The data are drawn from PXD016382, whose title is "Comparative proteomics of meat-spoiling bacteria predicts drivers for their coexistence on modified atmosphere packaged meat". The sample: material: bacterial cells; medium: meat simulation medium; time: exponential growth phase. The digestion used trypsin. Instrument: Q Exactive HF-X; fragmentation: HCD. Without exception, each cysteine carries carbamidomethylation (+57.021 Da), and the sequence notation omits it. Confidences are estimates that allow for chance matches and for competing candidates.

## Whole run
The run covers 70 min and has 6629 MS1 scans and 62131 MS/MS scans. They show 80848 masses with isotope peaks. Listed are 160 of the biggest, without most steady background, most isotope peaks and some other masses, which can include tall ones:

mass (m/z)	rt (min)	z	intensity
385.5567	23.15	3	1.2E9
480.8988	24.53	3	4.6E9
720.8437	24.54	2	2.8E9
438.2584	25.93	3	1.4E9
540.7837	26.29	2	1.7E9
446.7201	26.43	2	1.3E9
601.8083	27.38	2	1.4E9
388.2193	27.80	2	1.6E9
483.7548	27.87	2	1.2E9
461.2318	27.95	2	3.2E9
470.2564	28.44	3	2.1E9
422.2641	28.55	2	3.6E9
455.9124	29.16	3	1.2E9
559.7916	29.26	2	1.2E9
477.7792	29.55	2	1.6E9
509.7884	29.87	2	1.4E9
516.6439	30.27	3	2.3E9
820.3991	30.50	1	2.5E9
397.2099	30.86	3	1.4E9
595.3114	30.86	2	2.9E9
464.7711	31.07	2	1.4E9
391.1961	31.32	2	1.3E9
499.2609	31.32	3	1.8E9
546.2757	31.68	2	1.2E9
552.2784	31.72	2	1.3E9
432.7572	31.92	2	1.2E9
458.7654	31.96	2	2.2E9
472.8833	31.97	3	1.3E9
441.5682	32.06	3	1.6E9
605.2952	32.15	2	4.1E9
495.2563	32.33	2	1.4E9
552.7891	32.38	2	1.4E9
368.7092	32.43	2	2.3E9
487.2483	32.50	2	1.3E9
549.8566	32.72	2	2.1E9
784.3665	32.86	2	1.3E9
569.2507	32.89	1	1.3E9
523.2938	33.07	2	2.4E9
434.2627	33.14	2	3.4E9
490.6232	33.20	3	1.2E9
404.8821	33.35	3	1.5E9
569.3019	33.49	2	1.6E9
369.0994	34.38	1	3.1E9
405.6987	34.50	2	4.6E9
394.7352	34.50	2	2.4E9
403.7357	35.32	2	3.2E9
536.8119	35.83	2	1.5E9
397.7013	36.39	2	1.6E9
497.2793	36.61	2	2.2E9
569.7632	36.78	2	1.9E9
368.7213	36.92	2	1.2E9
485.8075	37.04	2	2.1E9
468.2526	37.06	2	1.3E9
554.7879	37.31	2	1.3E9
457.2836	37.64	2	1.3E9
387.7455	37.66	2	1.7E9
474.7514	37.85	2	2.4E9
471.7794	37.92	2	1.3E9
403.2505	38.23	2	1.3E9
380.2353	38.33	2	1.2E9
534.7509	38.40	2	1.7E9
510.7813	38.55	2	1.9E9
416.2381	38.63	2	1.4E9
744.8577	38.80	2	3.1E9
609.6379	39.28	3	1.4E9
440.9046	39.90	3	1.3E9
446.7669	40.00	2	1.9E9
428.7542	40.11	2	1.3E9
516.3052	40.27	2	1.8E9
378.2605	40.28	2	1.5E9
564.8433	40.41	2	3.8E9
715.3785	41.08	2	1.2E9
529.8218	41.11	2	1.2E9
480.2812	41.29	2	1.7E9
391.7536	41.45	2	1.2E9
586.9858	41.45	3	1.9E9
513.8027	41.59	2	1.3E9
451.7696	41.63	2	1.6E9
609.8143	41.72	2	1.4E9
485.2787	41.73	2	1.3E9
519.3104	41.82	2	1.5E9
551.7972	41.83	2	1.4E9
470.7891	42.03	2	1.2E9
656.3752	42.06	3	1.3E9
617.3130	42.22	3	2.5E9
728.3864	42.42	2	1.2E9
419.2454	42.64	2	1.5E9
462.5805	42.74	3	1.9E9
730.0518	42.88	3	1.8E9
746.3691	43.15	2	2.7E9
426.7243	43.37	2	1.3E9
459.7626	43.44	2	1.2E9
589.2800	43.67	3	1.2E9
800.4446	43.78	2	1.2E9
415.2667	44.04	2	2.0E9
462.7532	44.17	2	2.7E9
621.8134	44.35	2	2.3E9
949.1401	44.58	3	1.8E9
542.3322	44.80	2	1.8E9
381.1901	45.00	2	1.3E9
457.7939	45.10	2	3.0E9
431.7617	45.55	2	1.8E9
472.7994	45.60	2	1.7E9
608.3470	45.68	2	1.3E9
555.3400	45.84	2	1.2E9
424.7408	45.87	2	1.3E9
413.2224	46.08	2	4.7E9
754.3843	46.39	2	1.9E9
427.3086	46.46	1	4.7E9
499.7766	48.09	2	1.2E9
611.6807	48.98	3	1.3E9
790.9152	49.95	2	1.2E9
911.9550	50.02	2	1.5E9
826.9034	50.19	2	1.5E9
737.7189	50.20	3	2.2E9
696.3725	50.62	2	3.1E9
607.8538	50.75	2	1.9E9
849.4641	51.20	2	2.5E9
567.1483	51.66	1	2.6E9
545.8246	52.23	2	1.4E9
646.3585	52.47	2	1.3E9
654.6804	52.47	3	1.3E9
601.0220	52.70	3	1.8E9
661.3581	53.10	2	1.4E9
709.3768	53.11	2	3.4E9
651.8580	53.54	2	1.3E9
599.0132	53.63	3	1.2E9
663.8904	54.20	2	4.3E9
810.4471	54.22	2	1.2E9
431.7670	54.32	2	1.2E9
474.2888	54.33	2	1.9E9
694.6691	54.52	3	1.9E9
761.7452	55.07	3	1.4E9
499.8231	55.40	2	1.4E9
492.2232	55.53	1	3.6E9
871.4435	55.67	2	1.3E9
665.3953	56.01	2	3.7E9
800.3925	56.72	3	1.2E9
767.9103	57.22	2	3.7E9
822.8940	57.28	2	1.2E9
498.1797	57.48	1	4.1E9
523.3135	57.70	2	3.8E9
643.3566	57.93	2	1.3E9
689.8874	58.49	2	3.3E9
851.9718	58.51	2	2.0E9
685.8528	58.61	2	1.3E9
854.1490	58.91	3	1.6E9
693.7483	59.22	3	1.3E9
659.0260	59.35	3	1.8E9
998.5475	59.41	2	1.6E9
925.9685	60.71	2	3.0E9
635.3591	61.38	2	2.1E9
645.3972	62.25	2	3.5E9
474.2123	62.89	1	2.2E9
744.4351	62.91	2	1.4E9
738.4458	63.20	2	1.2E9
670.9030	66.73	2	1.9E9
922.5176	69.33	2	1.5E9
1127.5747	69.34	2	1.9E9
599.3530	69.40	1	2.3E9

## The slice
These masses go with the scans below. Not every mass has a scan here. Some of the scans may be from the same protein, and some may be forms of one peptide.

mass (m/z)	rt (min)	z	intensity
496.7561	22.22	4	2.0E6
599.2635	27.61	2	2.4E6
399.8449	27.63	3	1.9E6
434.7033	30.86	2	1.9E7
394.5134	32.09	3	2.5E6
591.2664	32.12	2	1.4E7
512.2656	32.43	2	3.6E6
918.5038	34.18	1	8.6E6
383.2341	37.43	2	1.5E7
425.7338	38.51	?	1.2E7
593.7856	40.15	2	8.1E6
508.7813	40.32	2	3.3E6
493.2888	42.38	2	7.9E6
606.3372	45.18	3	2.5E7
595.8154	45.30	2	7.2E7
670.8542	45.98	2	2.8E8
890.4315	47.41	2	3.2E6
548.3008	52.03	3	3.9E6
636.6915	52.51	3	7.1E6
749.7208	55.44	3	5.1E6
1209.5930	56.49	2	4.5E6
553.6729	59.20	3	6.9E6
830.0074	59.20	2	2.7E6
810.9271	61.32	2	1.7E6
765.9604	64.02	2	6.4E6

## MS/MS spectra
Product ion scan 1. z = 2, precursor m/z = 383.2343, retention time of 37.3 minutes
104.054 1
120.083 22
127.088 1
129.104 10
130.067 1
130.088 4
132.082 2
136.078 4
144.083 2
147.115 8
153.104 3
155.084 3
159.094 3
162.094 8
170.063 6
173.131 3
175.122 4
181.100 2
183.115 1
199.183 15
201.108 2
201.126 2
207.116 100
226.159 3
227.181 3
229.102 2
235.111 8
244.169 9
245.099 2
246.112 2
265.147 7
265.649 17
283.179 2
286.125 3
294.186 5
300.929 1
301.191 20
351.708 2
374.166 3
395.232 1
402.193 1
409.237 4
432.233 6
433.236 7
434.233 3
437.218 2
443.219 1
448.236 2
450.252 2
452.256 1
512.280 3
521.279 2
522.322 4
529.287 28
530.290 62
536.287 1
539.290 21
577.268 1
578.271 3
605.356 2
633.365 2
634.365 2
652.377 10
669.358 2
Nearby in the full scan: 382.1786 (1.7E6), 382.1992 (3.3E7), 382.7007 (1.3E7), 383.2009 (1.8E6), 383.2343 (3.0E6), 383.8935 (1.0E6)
Interpreted peaks: {"120.083": "Imm-F", "539.290": "y5+", "199.183": "a2+", "652.377": "y6+", "129.104": "y1-H2O+", "147.115": "y1+", "294.186": "y2+", "130.088": "y1-NH3+", "227.181": "b2+", "634.365": "y6-H2O+", "246.112": "internal SGT", "521.279": "y5-H2O+", "452.256": "y4+", "395.232": "y3+"}
Sequences that fit:
* ILSGTFK, 0.99
From: tRNA pseudouridine synthase B (truB, A0AAW9K0R4)

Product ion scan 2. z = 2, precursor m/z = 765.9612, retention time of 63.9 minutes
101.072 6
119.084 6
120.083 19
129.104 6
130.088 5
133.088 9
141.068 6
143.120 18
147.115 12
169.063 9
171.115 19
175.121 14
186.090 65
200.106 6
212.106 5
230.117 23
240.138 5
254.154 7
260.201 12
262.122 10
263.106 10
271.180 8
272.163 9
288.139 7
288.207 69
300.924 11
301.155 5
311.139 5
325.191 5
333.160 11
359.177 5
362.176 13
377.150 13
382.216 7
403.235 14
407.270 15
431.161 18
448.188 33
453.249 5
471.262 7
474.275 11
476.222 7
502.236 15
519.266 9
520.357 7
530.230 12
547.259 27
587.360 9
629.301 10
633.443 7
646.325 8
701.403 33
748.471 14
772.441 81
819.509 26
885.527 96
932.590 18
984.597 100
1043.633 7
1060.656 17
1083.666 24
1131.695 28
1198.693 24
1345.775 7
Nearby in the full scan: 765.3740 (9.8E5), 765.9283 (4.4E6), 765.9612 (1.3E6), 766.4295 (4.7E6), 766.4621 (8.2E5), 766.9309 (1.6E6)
Interpreted peaks: {"1131.695": "y10+", "819.509": "y7+", "120.083": "Imm-F", "171.115": "b2+", "932.590": "y8+", "143.120": "a2+", "1060.656": "y9+", "407.270": "y3+", "748.471": "y6+", "147.115": "y1+", "260.201": "y2+", "272.163": "b3+", "254.154": "b3-H2O+", "1043.633": "y9-NH3+", "633.443": "y5+", "520.357": "y4+", "382.216": "b4-H2O+", "471.262": "b5+", "129.104": "y1-H2O+", "101.072": "Imm-Q", "453.249": "b5-H2O+", "301.155": "internal TQA", "130.088": "y1-NH3+"}
Sequences that fit:
* GLTQAQLADLLFLK, 0.99
From: Helix-turn-helix domain-containing protein (RAK27_09235, A0AAW9JYX8)

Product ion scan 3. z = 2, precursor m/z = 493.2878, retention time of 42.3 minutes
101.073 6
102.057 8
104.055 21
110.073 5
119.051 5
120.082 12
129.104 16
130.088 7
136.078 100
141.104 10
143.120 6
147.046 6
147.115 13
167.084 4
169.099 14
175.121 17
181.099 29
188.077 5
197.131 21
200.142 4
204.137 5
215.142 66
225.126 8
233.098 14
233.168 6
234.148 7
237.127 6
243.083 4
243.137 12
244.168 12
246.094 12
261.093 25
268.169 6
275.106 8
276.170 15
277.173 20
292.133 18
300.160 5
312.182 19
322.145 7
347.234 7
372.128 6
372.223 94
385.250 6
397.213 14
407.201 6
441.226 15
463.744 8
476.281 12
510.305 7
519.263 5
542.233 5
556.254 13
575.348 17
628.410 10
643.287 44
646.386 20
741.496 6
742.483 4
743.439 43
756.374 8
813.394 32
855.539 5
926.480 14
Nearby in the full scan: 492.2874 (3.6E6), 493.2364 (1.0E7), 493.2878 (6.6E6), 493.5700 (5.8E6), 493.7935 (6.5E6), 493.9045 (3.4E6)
Interpreted peaks: {"372.223": "y7++", "215.142": "a2+", "743.439": "y7+", "646.386": "y6+", "575.348": "y5+", "129.104": "y1-H2O+", "397.213": "internal PAVE", "147.115": "y1+", "243.137": "b2+", "476.281": "y4+", "225.126": "b2-H2O+", "102.057": "a1+", "234.148": "y2+", "130.088": "y1-NH3+", "347.234": "y3+", "268.169": "internal PAV", "300.160": "internal AVE"}
Sequences that fit:
* ELPAVEISK, 0.99
From: tRNA pseudouridine synthase B (truB, A0AAW9K0R4)
Likely co-fragmented peptide: YQMELGLSDEHR [z=3] - y1+ 175.121, b2+ 292.133, y2+ 312.182, y3+ 441.226, y4+ 556.254, y5+ 643.287, y6+ 756.374, y7+ 813.394, y8+ 926.480

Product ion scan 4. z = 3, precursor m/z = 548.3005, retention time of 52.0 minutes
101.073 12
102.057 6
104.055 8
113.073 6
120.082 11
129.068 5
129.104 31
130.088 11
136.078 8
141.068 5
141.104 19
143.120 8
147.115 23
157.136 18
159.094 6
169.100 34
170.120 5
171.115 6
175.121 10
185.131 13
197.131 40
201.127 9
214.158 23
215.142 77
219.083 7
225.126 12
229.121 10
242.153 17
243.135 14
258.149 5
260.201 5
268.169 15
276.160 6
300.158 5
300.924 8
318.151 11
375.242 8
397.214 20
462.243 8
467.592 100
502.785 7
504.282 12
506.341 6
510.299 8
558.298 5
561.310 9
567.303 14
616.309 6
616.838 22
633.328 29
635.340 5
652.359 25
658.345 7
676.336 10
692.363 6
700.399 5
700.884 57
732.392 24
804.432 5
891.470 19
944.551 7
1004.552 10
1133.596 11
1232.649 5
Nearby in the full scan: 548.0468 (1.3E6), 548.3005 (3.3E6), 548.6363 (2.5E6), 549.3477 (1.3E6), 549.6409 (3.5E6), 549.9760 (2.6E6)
Against scan 3, the neutral mass is about 657.32 Da heavier. The peaks in common include scan 3's b2+ and y1+. Moved by the same mass, divided by the ion's charge: scan 3's y2+ to 891.470 (y7+ here), y3+ to 1004.552 (y8+ here), y4+ to 1133.596 (y9+ here), y7++ to 700.884 (y12++ here).
Interpreted peaks: {"467.592": "y12+++", "215.142": "a2+", "700.884": "y12++", "129.104": "y1-H2O+", "652.359": "y11++", "147.115": "y1+", "616.838": "y10++", "397.214": "internal PAVE", "891.470": "y7+", "268.169": "internal PAV", "243.135": "b2+", "567.303": "y9++", "225.126": "b2-H2O+", "1133.596": "y9+", "130.088": "y1-NH3+", "1004.552": "y8+", "676.336": "y5+", "561.310": "y4+", "510.299": "b5+", "462.243": "y3+", "502.785": "y8++", "102.057": "a1+", "276.160": "y2+", "159.094": "Imm-W", "692.363": "y12-NH3++", "804.432": "y6+", "558.298": "y9-H2O++", "258.149": "y2-H2O+", "300.158": "internal AVE"}
Sequences that fit:
* ELPAVEISKDVWEK, 0.99
From: tRNA pseudouridine synthase B (truB, A0AAW9K0R4)

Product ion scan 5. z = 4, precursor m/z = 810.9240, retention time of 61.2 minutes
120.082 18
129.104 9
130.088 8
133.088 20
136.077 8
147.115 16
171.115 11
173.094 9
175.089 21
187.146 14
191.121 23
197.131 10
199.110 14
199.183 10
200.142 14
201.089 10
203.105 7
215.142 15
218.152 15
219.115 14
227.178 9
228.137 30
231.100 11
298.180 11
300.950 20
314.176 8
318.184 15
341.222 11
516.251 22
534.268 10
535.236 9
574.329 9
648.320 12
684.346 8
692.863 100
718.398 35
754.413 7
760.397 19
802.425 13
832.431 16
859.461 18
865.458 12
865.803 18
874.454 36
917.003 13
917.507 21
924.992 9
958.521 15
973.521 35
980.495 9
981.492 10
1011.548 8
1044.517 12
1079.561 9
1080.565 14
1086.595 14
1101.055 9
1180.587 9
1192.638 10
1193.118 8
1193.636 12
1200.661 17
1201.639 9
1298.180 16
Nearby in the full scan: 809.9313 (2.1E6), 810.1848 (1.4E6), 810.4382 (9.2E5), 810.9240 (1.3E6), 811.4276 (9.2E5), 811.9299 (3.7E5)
Interpreted peaks: -
Sequences that fit: no confident match

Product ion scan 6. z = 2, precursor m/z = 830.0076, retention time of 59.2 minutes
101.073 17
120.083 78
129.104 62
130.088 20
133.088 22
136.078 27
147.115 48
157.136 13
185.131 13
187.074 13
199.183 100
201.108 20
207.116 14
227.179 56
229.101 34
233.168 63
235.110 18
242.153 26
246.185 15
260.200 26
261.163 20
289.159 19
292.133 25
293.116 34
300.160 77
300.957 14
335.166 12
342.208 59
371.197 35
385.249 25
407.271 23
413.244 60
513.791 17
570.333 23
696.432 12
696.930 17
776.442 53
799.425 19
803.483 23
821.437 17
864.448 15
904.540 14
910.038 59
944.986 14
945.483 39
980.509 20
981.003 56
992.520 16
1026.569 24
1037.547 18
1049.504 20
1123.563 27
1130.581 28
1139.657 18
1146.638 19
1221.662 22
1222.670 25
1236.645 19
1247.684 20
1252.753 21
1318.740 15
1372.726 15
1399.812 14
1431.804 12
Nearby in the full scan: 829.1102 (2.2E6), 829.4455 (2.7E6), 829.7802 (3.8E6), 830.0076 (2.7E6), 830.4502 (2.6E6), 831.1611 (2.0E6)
Relative to scan 2, the neutral mass is about 128.09 Da heavier. Shared peaks include that scan's y1+, y2+ and y3+.
Interpreted peaks: {"120.083": "Imm-F", "129.104": "y1-H2O+", "147.115": "y1+", "260.200": "y2+", "1026.569": "b10+", "407.271": "y3+", "570.333": "b11++", "1252.753": "b12+", "130.088": "y1-NH3+", "1139.657": "b11+", "513.791": "b10++", "101.073": "Imm-Q", "1399.812": "b13+"}
Sequences that fit:
* KGLTQAQLADLLFLK, 0.90
From: Helix-turn-helix domain-containing protein (RAK27_09235, A0AAW9JYX8)

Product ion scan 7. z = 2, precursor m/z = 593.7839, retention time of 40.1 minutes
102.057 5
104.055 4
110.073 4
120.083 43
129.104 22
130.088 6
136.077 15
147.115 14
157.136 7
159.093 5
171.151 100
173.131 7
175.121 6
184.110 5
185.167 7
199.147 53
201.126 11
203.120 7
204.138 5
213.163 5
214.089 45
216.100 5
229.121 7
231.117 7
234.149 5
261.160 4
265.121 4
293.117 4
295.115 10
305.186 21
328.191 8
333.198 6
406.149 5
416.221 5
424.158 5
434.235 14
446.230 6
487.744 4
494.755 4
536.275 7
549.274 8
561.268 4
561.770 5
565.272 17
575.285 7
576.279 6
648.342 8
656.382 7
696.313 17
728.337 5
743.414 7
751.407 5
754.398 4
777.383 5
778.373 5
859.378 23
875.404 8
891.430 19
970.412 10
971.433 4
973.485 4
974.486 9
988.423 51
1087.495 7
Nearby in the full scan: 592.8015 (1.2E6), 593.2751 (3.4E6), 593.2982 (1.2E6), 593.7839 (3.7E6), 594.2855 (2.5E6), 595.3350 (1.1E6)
Interpreted peaks: {"171.151": "a2+", "199.147": "b2+", "988.423": "y8+", "859.378": "y7+", "129.104": "y1-H2O+", "305.186": "y3+", "696.313": "y6+", "565.272": "y5+", "136.077": "Imm-Y", "147.115": "y1+", "201.126": "internal VE-CO", "970.412": "y8-H2O+", "328.191": "b3+", "229.121": "internal VE", "1087.495": "y9+", "130.088": "y1-NH3+", "204.138": "y2+", "406.149": "internal EYM-H2O", "424.158": "internal EYM", "102.057": "Imm-E", "416.221": "y4-H2O+", "293.117": "internal EY", "104.055": "Imm-M", "265.121": "internal EY-CO"}
Sequences that fit:
* VVEYMMETGK, 0.99
From: tRNA pseudouridine synthase B (truB, A0AAW9K0R4)
Likely co-fragmented peptide: FM[+15.9949]NEVDTWK [z=2] - b2+ 295.115, y2+ 333.198, y4+ 549.274, y5+ 648.342, y6+ 777.383, y7+ 891.430

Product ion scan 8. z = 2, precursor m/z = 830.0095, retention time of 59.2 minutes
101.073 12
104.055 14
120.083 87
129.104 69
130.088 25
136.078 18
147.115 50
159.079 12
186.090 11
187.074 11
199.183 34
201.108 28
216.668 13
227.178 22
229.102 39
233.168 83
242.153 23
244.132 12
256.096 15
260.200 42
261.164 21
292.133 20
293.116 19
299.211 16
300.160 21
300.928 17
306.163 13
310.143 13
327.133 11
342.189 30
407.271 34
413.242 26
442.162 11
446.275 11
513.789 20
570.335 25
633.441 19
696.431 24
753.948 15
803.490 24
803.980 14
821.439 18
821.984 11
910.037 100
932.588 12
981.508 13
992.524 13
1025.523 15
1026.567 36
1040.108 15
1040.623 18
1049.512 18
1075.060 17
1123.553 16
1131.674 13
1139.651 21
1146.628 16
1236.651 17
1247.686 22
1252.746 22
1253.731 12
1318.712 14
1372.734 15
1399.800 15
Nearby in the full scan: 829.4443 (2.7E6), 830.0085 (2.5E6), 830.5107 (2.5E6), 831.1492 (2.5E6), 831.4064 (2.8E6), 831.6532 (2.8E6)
The same precursor as scan 6 and at about the same time. Recurring here: scan 6's b10++, b11+, b11++, b12+, b13+, y1+, y2+ and y3+.
Interpreted peaks: {"120.083": "Imm-F", "129.104": "y1-H2O+", "147.115": "y1+", "260.200": "y2+", "1026.567": "b10+", "407.271": "y3+", "413.242": "internal LADL", "570.335": "b11++", "130.088": "y1-NH3+", "1252.746": "b12+", "1139.651": "b11+", "300.160": "internal LAD", "513.789": "b10++", "633.441": "y5+", "299.211": "b3+", "1399.800": "b13+", "1131.674": "y10+", "101.073": "Imm-Q", "932.588": "y8+"}
Sequences that fit:
* KGLTQAQLADLLFLK, 0.99
From: Helix-turn-helix domain-containing protein (RAK27_09235, A0AAW9JYX8)

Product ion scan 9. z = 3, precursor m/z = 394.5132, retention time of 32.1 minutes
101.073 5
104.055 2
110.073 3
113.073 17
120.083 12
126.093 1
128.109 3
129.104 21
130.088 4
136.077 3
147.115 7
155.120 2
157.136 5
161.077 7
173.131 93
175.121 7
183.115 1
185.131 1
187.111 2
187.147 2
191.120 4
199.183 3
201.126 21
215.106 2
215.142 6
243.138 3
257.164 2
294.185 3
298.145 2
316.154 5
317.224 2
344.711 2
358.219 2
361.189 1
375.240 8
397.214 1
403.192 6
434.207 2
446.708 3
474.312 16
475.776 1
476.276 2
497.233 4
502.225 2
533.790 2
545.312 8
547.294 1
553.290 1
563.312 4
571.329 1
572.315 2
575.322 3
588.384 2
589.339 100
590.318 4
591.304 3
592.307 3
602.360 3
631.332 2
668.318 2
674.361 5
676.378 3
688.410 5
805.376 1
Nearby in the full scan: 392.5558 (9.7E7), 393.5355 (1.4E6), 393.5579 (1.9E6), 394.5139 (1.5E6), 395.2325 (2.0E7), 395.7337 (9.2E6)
Interpreted peaks: {"129.104": "y1-H2O+", "120.083": "Imm-F", "147.115": "y1+", "161.077": "a2+", "403.192": "y6++", "497.233": "y8++", "130.088": "y1-NH3+", "446.708": "y7++", "294.185": "y2+", "110.073": "Imm-H", "668.318": "y5+", "104.055": "Imm-M", "805.376": "y6+", "553.290": "y4+"}
Sequences that fit:
* GMTSHDCVFK, 0.90
From: tRNA pseudouridine synthase B (truB, A0AAW9K0R4)
Likely co-fragmented peptide: TVDVTVR [z=2] - y1+ 175.121, b2+ 201.126, b3+ 316.154, y3+ 375.240, y4+ 474.312, y5+ 589.339, y6+ 688.410

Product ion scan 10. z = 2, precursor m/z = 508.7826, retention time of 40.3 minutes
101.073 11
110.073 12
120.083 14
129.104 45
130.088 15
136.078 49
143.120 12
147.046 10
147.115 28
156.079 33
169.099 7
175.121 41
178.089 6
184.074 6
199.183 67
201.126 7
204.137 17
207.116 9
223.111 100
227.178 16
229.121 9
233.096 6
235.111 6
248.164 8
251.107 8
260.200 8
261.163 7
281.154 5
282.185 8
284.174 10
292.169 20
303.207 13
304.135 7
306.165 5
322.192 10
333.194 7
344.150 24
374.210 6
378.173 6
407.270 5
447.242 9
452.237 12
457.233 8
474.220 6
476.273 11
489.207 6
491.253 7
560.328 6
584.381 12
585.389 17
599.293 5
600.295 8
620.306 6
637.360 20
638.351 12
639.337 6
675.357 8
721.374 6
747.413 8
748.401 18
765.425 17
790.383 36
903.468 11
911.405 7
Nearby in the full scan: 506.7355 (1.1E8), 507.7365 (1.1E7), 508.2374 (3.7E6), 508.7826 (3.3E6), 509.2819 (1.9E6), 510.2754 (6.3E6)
Interpreted peaks: {"199.183": "a2+", "136.078": "Imm-Y", "790.383": "y6+", "156.079": "y1+", "344.150": "internal LDD", "227.178": "b2+", "452.237": "y7++", "110.073": "Imm-H", "903.468": "y7+", "284.174": "y2+", "447.242": "y3+", "457.233": "b4+", "675.357": "y5+", "560.328": "y4+"}
Sequences that fit:
* LLDDIYKH, 0.99
From: Helix-turn-helix domain-containing protein (RAK27_09235, A0AAW9JYX8)

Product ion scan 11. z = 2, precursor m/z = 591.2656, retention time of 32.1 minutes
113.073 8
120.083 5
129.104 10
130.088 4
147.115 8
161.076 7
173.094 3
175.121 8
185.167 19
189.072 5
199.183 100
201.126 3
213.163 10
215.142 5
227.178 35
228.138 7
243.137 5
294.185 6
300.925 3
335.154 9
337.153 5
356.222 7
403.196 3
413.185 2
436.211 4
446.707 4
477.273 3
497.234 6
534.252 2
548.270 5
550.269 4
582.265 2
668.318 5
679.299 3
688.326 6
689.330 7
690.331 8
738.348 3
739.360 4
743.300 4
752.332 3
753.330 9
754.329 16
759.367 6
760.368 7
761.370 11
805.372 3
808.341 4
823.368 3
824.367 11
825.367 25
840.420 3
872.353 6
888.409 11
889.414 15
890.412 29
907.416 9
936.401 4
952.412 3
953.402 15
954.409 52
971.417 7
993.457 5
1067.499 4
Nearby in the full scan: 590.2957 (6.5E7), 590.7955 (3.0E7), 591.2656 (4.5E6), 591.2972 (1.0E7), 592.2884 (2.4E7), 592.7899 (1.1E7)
The same neutral mass as scan 9, in a different charge state and at about the same time. Shared peaks include scan 9's y1+, y2+, y5+, y6+, y6++, y7++ and y8++.
Interpreted peaks: {"129.104": "y1-H2O+", "147.115": "y1+", "161.076": "a2+", "497.234": "y8++", "294.185": "y2+", "668.318": "y5+", "189.072": "b2+", "120.083": "Imm-F", "993.457": "y8+", "446.707": "y7++", "130.088": "y1-NH3+", "403.196": "y6++", "805.372": "y6+", "582.265": "p-H2O++"}
Sequences that fit:
* GMTSHDCVFK, 0.90
From: tRNA pseudouridine synthase B (truB, A0AAW9K0R4)

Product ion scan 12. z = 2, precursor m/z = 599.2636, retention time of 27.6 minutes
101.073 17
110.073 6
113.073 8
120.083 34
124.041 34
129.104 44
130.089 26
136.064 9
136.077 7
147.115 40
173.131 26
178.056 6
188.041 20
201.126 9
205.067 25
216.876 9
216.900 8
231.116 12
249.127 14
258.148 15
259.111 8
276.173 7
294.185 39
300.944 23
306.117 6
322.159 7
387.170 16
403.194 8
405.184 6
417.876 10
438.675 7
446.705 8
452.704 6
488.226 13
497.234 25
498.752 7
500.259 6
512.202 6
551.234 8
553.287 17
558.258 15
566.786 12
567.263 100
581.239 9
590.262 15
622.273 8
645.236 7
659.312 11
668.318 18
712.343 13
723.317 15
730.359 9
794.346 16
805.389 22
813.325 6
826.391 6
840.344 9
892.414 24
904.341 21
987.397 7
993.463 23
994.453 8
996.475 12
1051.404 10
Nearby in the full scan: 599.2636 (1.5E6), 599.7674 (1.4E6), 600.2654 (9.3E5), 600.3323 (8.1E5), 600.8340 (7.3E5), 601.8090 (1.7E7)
Relative to scan 9, this peptide measures about 15.99 Da heavier. Recurring here: scan 9's y1+, y2+, y4+, y5+, y6+, y6++, y7++ and y8++.
Interpreted peaks: {"567.263": "p-CH4SO++", "129.104": "y1-H2O+", "147.115": "y1+", "294.185": "y2+", "120.083": "Imm-F", "130.089": "y1-NH3+", "205.067": "b2+", "497.234": "y8++", "892.414": "y7+", "993.463": "y8+", "805.389": "y6+", "904.341": "b8+", "668.318": "y5+", "553.287": "y4+", "590.262": "p-H2O++", "488.226": "y8-H2O++", "1051.404": "b9+", "840.344": "b8-CH4SO+", "581.239": "b6-CH4SO+", "446.705": "y7++", "403.194": "y6++", "276.173": "y2-H2O+", "645.236": "b6+", "512.202": "b5-H2O+", "306.117": "b3+", "110.073": "Imm-H"}
Sequences that fit:
* GM[+15.9949]TSHDCVFK, 0.99
From: tRNA pseudouridine synthase B (truB, A0AAW9K0R4)
Likely co-fragmented peptide: EFQATADNM[+15.9949]R [z=2] - y2+ 322.159, b3+ 405.184, y4+ 551.234, y5+ 622.273, y6+ 723.317

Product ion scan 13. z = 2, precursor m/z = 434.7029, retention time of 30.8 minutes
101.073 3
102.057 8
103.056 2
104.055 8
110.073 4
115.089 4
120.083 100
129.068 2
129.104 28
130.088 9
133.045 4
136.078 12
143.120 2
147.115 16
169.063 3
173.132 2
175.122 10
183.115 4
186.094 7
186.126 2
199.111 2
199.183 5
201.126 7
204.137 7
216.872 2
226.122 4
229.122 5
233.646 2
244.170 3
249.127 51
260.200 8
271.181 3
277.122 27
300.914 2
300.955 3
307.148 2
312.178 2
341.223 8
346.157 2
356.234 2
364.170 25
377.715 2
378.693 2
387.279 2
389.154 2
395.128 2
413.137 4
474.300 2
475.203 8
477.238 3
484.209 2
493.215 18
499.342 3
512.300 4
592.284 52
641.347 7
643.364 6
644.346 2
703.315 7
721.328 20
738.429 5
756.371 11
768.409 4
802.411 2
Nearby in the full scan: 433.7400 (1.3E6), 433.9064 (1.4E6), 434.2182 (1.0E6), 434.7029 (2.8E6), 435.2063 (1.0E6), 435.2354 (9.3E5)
Interpreted peaks: {"120.083": "Imm-F", "592.284": "y5+", "249.127": "a2+", "129.104": "y1-H2O+", "277.122": "b2+", "364.170": "y3+", "721.328": "y6+", "493.215": "y4+", "147.115": "y1+", "130.088": "y1-NH3+", "475.203": "y4-H2O+", "102.057": "Imm-E", "703.315": "y6-H2O+", "204.137": "y2+", "201.126": "internal EV-CO", "229.122": "internal EV", "133.045": "Imm-C(cam)", "346.157": "y3-H2O+", "389.154": "internal VEC", "186.126": "y2-H2O+"}
Sequences that fit:
* FEVECGK, 0.99
From: tRNA pseudouridine synthase B (truB, A0AAW9K0R4)

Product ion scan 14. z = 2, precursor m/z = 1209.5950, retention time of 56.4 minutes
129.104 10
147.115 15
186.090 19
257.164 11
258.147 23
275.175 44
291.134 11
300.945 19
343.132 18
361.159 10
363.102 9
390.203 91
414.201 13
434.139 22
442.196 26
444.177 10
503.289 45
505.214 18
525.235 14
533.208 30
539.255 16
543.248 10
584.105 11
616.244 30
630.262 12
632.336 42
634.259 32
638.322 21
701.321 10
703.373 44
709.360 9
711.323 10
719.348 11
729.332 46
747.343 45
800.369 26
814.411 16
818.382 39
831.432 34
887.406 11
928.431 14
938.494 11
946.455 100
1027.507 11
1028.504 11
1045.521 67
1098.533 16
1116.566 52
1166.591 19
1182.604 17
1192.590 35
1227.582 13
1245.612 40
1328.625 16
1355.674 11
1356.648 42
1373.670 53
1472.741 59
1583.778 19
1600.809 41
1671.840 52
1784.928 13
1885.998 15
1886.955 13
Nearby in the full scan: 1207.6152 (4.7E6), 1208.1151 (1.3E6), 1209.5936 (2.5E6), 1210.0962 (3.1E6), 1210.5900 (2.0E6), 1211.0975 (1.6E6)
Interpreted peaks: {"946.455": "y8+", "390.203": "y3+", "1045.521": "y9+", "1472.741": "y13+", "1373.670": "y12+", "1671.840": "y15+", "1116.566": "y10+", "729.332": "b7-H2O+", "503.289": "y4+", "747.343": "b7+", "703.373": "y6+", "275.175": "y2+", "1356.648": "y12-NH3+", "632.336": "y5+", "1600.809": "y14+", "1245.612": "y11+", "818.382": "b8+", "831.432": "y7+", "634.259": "b6+", "533.208": "b5+", "616.244": "b6-H2O+", "800.369": "b8-H2O+", "258.147": "y2-NH3+", "434.139": "b4+", "1583.778": "y14-NH3+", "505.214": "a5+", "814.411": "y7-NH3+", "147.115": "y1+", "928.431": "b9-H2O+", "1784.928": "y16+", "414.201": "internal AVDQ", "719.348": "a7+", "1028.504": "y9-NH3+", "257.164": "y2-H2O+", "1027.507": "b10-H2O+", "129.104": "y1-H2O+", "444.177": "internal DQAE", "361.159": "internal CVT", "363.102": "internal SDC"}
Sequences that fit:
* ASDCVTLAQVQEAVDQAEIDQK, 0.99
From: tRNA pseudouridine synthase B (truB, A0AAW9K0R4)

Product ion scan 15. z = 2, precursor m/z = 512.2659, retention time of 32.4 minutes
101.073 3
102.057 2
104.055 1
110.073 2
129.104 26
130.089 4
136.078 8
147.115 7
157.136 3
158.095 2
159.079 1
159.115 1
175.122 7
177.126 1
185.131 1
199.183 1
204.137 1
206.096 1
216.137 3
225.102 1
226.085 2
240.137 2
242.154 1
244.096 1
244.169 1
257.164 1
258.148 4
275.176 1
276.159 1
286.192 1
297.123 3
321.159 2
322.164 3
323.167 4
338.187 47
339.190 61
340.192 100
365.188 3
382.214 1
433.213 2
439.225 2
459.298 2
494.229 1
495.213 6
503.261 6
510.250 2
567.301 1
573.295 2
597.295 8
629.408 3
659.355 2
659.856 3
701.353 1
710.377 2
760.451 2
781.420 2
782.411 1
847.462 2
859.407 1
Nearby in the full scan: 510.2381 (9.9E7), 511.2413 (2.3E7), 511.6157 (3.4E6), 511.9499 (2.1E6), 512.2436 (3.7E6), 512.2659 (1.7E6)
Interpreted peaks: {"129.104": "y1-H2O+", "136.078": "Imm-Y", "597.295": "y5+", "147.115": "y1+", "503.261": "p-H2O++", "258.148": "y2-H2O+", "130.089": "y1-NH3+", "101.073": "a1+", "297.123": "b3-NH3+", "781.420": "y7+", "226.085": "b2-NH3+", "710.377": "y6+", "439.225": "y3+", "102.057": "Imm-E", "276.159": "y2+", "225.102": "b2-H2O+", "859.407": "b8-H2O+", "567.301": "b6-H2O+"}
Sequences that fit:
* QNAISAYEK, 0.99
From: Helix-turn-helix domain-containing protein (RAK27_09235, A0AAW9JYX8)

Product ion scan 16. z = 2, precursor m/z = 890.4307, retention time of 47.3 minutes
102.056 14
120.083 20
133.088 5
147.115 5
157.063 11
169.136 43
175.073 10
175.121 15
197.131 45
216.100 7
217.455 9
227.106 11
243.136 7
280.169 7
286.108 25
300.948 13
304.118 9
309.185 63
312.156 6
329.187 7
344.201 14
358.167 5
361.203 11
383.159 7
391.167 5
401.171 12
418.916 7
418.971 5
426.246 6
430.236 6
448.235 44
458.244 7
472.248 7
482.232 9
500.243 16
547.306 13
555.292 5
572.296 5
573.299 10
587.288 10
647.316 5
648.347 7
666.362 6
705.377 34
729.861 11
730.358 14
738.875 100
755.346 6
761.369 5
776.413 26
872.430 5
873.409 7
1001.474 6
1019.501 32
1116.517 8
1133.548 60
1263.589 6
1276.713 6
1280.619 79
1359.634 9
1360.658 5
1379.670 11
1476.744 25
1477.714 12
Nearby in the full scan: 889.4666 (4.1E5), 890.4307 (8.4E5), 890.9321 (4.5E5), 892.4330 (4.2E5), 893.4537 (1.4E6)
Interpreted peaks: {"738.875": "y13++", "1280.619": "y11+", "1133.548": "y10+", "197.131": "internal PV", "448.235": "y3+", "169.136": "internal PV-CO", "705.377": "y6+", "1019.501": "y9+", "776.413": "y7+", "286.108": "b3-H2O+", "1476.744": "y13+", "120.083": "Imm-F", "500.243": "b5+", "175.121": "y1+", "730.358": "y13-NH3++", "344.201": "internal PVF", "102.056": "Imm-E", "547.306": "y4+", "401.171": "b4+", "157.063": "b2-H2O+", "361.203": "y2+", "227.106": "internal EP", "729.861": "y13-H2O++", "175.073": "b2+", "587.288": "internal PVFNE", "304.118": "b3+", "482.232": "b5-H2O+", "1116.517": "y10-NH3+", "472.248": "a5+", "329.187": "internal AGTV", "648.347": "y5+", "383.159": "b4-H2O+", "458.244": "internal PVFN", "1263.589": "y11-NH3+", "391.167": "internal FNE", "647.316": "b6+"}
Sequences that fit:
* SSEPVFNENAGTVSWR, 0.99
From: tRNA pseudouridine synthase B (truB, A0AAW9K0R4)

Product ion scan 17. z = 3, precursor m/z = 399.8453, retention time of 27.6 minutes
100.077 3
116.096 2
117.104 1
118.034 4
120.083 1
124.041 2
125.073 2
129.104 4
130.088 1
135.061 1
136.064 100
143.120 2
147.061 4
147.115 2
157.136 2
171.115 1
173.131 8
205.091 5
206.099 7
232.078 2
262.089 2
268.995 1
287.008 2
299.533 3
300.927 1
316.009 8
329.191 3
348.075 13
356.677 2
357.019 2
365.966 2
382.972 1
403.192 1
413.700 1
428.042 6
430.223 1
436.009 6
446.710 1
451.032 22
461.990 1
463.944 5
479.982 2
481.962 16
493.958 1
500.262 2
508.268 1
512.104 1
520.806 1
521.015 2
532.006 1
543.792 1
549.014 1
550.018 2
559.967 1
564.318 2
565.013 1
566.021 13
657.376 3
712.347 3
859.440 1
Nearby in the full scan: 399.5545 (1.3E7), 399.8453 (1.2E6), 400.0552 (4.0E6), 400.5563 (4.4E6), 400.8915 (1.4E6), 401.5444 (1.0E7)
Same neutral mass as scan 12, in a different charge state and at about the same time. The peaks in common include that scan's y1+, y6++ and y7++.
Interpreted peaks: {"147.115": "y1+", "120.083": "Imm-F", "446.710": "y7++", "403.192": "y6++", "130.088": "y1-NH3+"}
Sequences that fit:
* GM[+15.9949]TSHDCVFK, 0.90
From: tRNA pseudouridine synthase B (truB, A0AAW9K0R4)

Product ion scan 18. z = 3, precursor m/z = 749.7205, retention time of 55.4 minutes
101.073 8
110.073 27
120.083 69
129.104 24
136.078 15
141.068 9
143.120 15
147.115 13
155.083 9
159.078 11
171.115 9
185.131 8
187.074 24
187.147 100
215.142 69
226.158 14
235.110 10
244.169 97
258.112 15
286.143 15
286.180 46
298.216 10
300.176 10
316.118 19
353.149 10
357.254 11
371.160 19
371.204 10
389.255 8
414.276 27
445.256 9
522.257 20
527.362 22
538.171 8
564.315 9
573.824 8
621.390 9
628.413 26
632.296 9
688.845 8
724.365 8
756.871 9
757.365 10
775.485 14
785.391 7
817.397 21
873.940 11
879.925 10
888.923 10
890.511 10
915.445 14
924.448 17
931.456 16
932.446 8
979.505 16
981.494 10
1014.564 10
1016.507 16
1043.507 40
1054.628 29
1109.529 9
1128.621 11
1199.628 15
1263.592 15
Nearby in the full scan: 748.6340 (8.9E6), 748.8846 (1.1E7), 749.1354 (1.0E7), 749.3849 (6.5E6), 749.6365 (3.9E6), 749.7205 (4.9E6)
Interpreted peaks: {"187.147": "a2+", "215.142": "b2+", "286.180": "b3+", "1043.507": "y9+", "110.073": "Imm-H", "817.397": "y15++", "522.257": "y9++", "979.505": "y9-CH4SO+", "1016.507": "y19++", "931.456": "y17++", "286.143": "internal AVD", "1263.592": "y11+", "258.112": "internal GEA", "136.078": "Imm-Y", "873.940": "y16++", "632.296": "y11++", "389.255": "y3+", "724.365": "y13++", "688.845": "y12++", "785.391": "y15-CH4SO++"}
Sequences that fit:
* TLAVDLGEALGYPAHM[+15.9949]SDLTR with an M+1 precursor, 0.98
From: tRNA pseudouridine synthase B (truB, A0AAW9K0R4)

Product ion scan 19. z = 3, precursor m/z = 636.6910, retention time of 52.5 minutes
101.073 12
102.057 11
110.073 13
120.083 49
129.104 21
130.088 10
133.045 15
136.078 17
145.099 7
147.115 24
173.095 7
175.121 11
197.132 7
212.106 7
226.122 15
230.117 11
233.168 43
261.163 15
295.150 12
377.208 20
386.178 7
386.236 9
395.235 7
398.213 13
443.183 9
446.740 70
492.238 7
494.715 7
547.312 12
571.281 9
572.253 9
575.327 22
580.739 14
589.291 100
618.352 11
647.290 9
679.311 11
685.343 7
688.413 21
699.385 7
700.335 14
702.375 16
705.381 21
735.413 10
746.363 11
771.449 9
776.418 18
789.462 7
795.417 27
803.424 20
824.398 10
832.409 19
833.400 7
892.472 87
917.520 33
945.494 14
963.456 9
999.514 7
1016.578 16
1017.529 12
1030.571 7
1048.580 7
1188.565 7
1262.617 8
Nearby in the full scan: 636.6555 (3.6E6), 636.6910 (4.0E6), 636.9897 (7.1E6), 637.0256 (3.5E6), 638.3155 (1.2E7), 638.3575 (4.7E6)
Interpreted peaks: {"892.472": "y8+", "446.740": "y8++", "120.083": "Imm-F", "917.520": "b8+", "795.417": "y7+", "147.115": "y1+", "575.327": "b5+", "688.413": "b6+", "129.104": "y1-H2O+", "136.078": "Imm-Y", "398.213": "y7++", "101.073": "Imm-Q", "102.057": "Imm-E", "130.088": "y1-NH3+", "647.290": "internal PPMYSA", "771.449": "b7-H2O+", "789.462": "b7+", "395.235": "b7++"}
Sequences that fit:
* KFEGIITQVPPMYSAVK, 0.90
From: tRNA pseudouridine synthase B (truB, A0AAW9K0R4)

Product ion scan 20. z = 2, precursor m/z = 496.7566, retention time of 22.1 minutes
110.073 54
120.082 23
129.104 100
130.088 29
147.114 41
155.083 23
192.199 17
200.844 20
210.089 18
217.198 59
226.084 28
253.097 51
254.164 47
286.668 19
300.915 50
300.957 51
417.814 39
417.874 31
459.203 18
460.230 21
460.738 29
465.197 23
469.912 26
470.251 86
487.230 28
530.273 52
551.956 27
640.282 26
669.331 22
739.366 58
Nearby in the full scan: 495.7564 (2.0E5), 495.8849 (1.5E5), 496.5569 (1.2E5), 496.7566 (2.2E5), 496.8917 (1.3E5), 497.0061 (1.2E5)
Interpreted peaks: -
Sequences that fit: no confident match

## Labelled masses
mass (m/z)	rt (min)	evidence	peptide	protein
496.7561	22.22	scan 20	unknown	-
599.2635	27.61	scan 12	GM[+15.9949]TSHDCVFK	truB
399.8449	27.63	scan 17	GM[+15.9949]TSHDCVFK	truB
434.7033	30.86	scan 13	FEVECGK	truB
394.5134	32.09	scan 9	GMTSHDCVFK	truB
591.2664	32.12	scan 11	GMTSHDCVFK	truB
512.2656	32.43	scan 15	QNAISAYEK	Helix-turn-helix domain-containing protein (A0AAW9JYX8)
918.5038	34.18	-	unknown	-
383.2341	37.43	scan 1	ILSGTFK	truB
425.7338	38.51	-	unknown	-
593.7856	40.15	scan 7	VVEYMMETGK	truB
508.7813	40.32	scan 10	LLDDIYKH	Helix-turn-helix domain-containing protein (A0AAW9JYX8)
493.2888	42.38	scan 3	ELPAVEISK	truB
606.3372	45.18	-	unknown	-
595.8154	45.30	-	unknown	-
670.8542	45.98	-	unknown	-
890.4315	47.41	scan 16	SSEPVFNENAGTVSWR	truB
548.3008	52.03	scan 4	ELPAVEISKDVWEK	truB
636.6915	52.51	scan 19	KFEGIITQVPPMYSAVK	truB
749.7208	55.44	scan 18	TLAVDLGEALGYPAHM[+15.9949]SDLTR with an M+1 precursor	truB
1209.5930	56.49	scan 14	ASDCVTLAQVQEAVDQAEIDQK	truB
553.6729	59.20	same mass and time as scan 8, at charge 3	KGLTQAQLADLLFLK	Helix-turn-helix domain-containing protein (A0AAW9JYX8)
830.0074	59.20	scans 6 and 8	KGLTQAQLADLLFLK	Helix-turn-helix domain-containing protein (A0AAW9JYX8)
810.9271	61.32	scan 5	unknown	-
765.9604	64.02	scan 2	GLTQAQLADLLFLK	Helix-turn-helix domain-containing protein (A0AAW9JYX8)

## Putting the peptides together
- Scans 1, 3, 4, 7, 9, 11, 12, 13, 14, 16, 17, 18 and 19: 10 peptides of tRNA pseudouridine synthase B (truB, A0AAW9K0R4). These scans cover residues 12-21, 55-64, 106-122, 153-175, 181-230 and 240-253 of its 306 residues.
- Scans 2, 6, 8, 10 and 15: 4 peptides of Helix-turn-helix domain-containing protein (RAK27_09235, A0AAW9JYX8). These scans cover residues 14-37 and 116-123 of its 123 residues.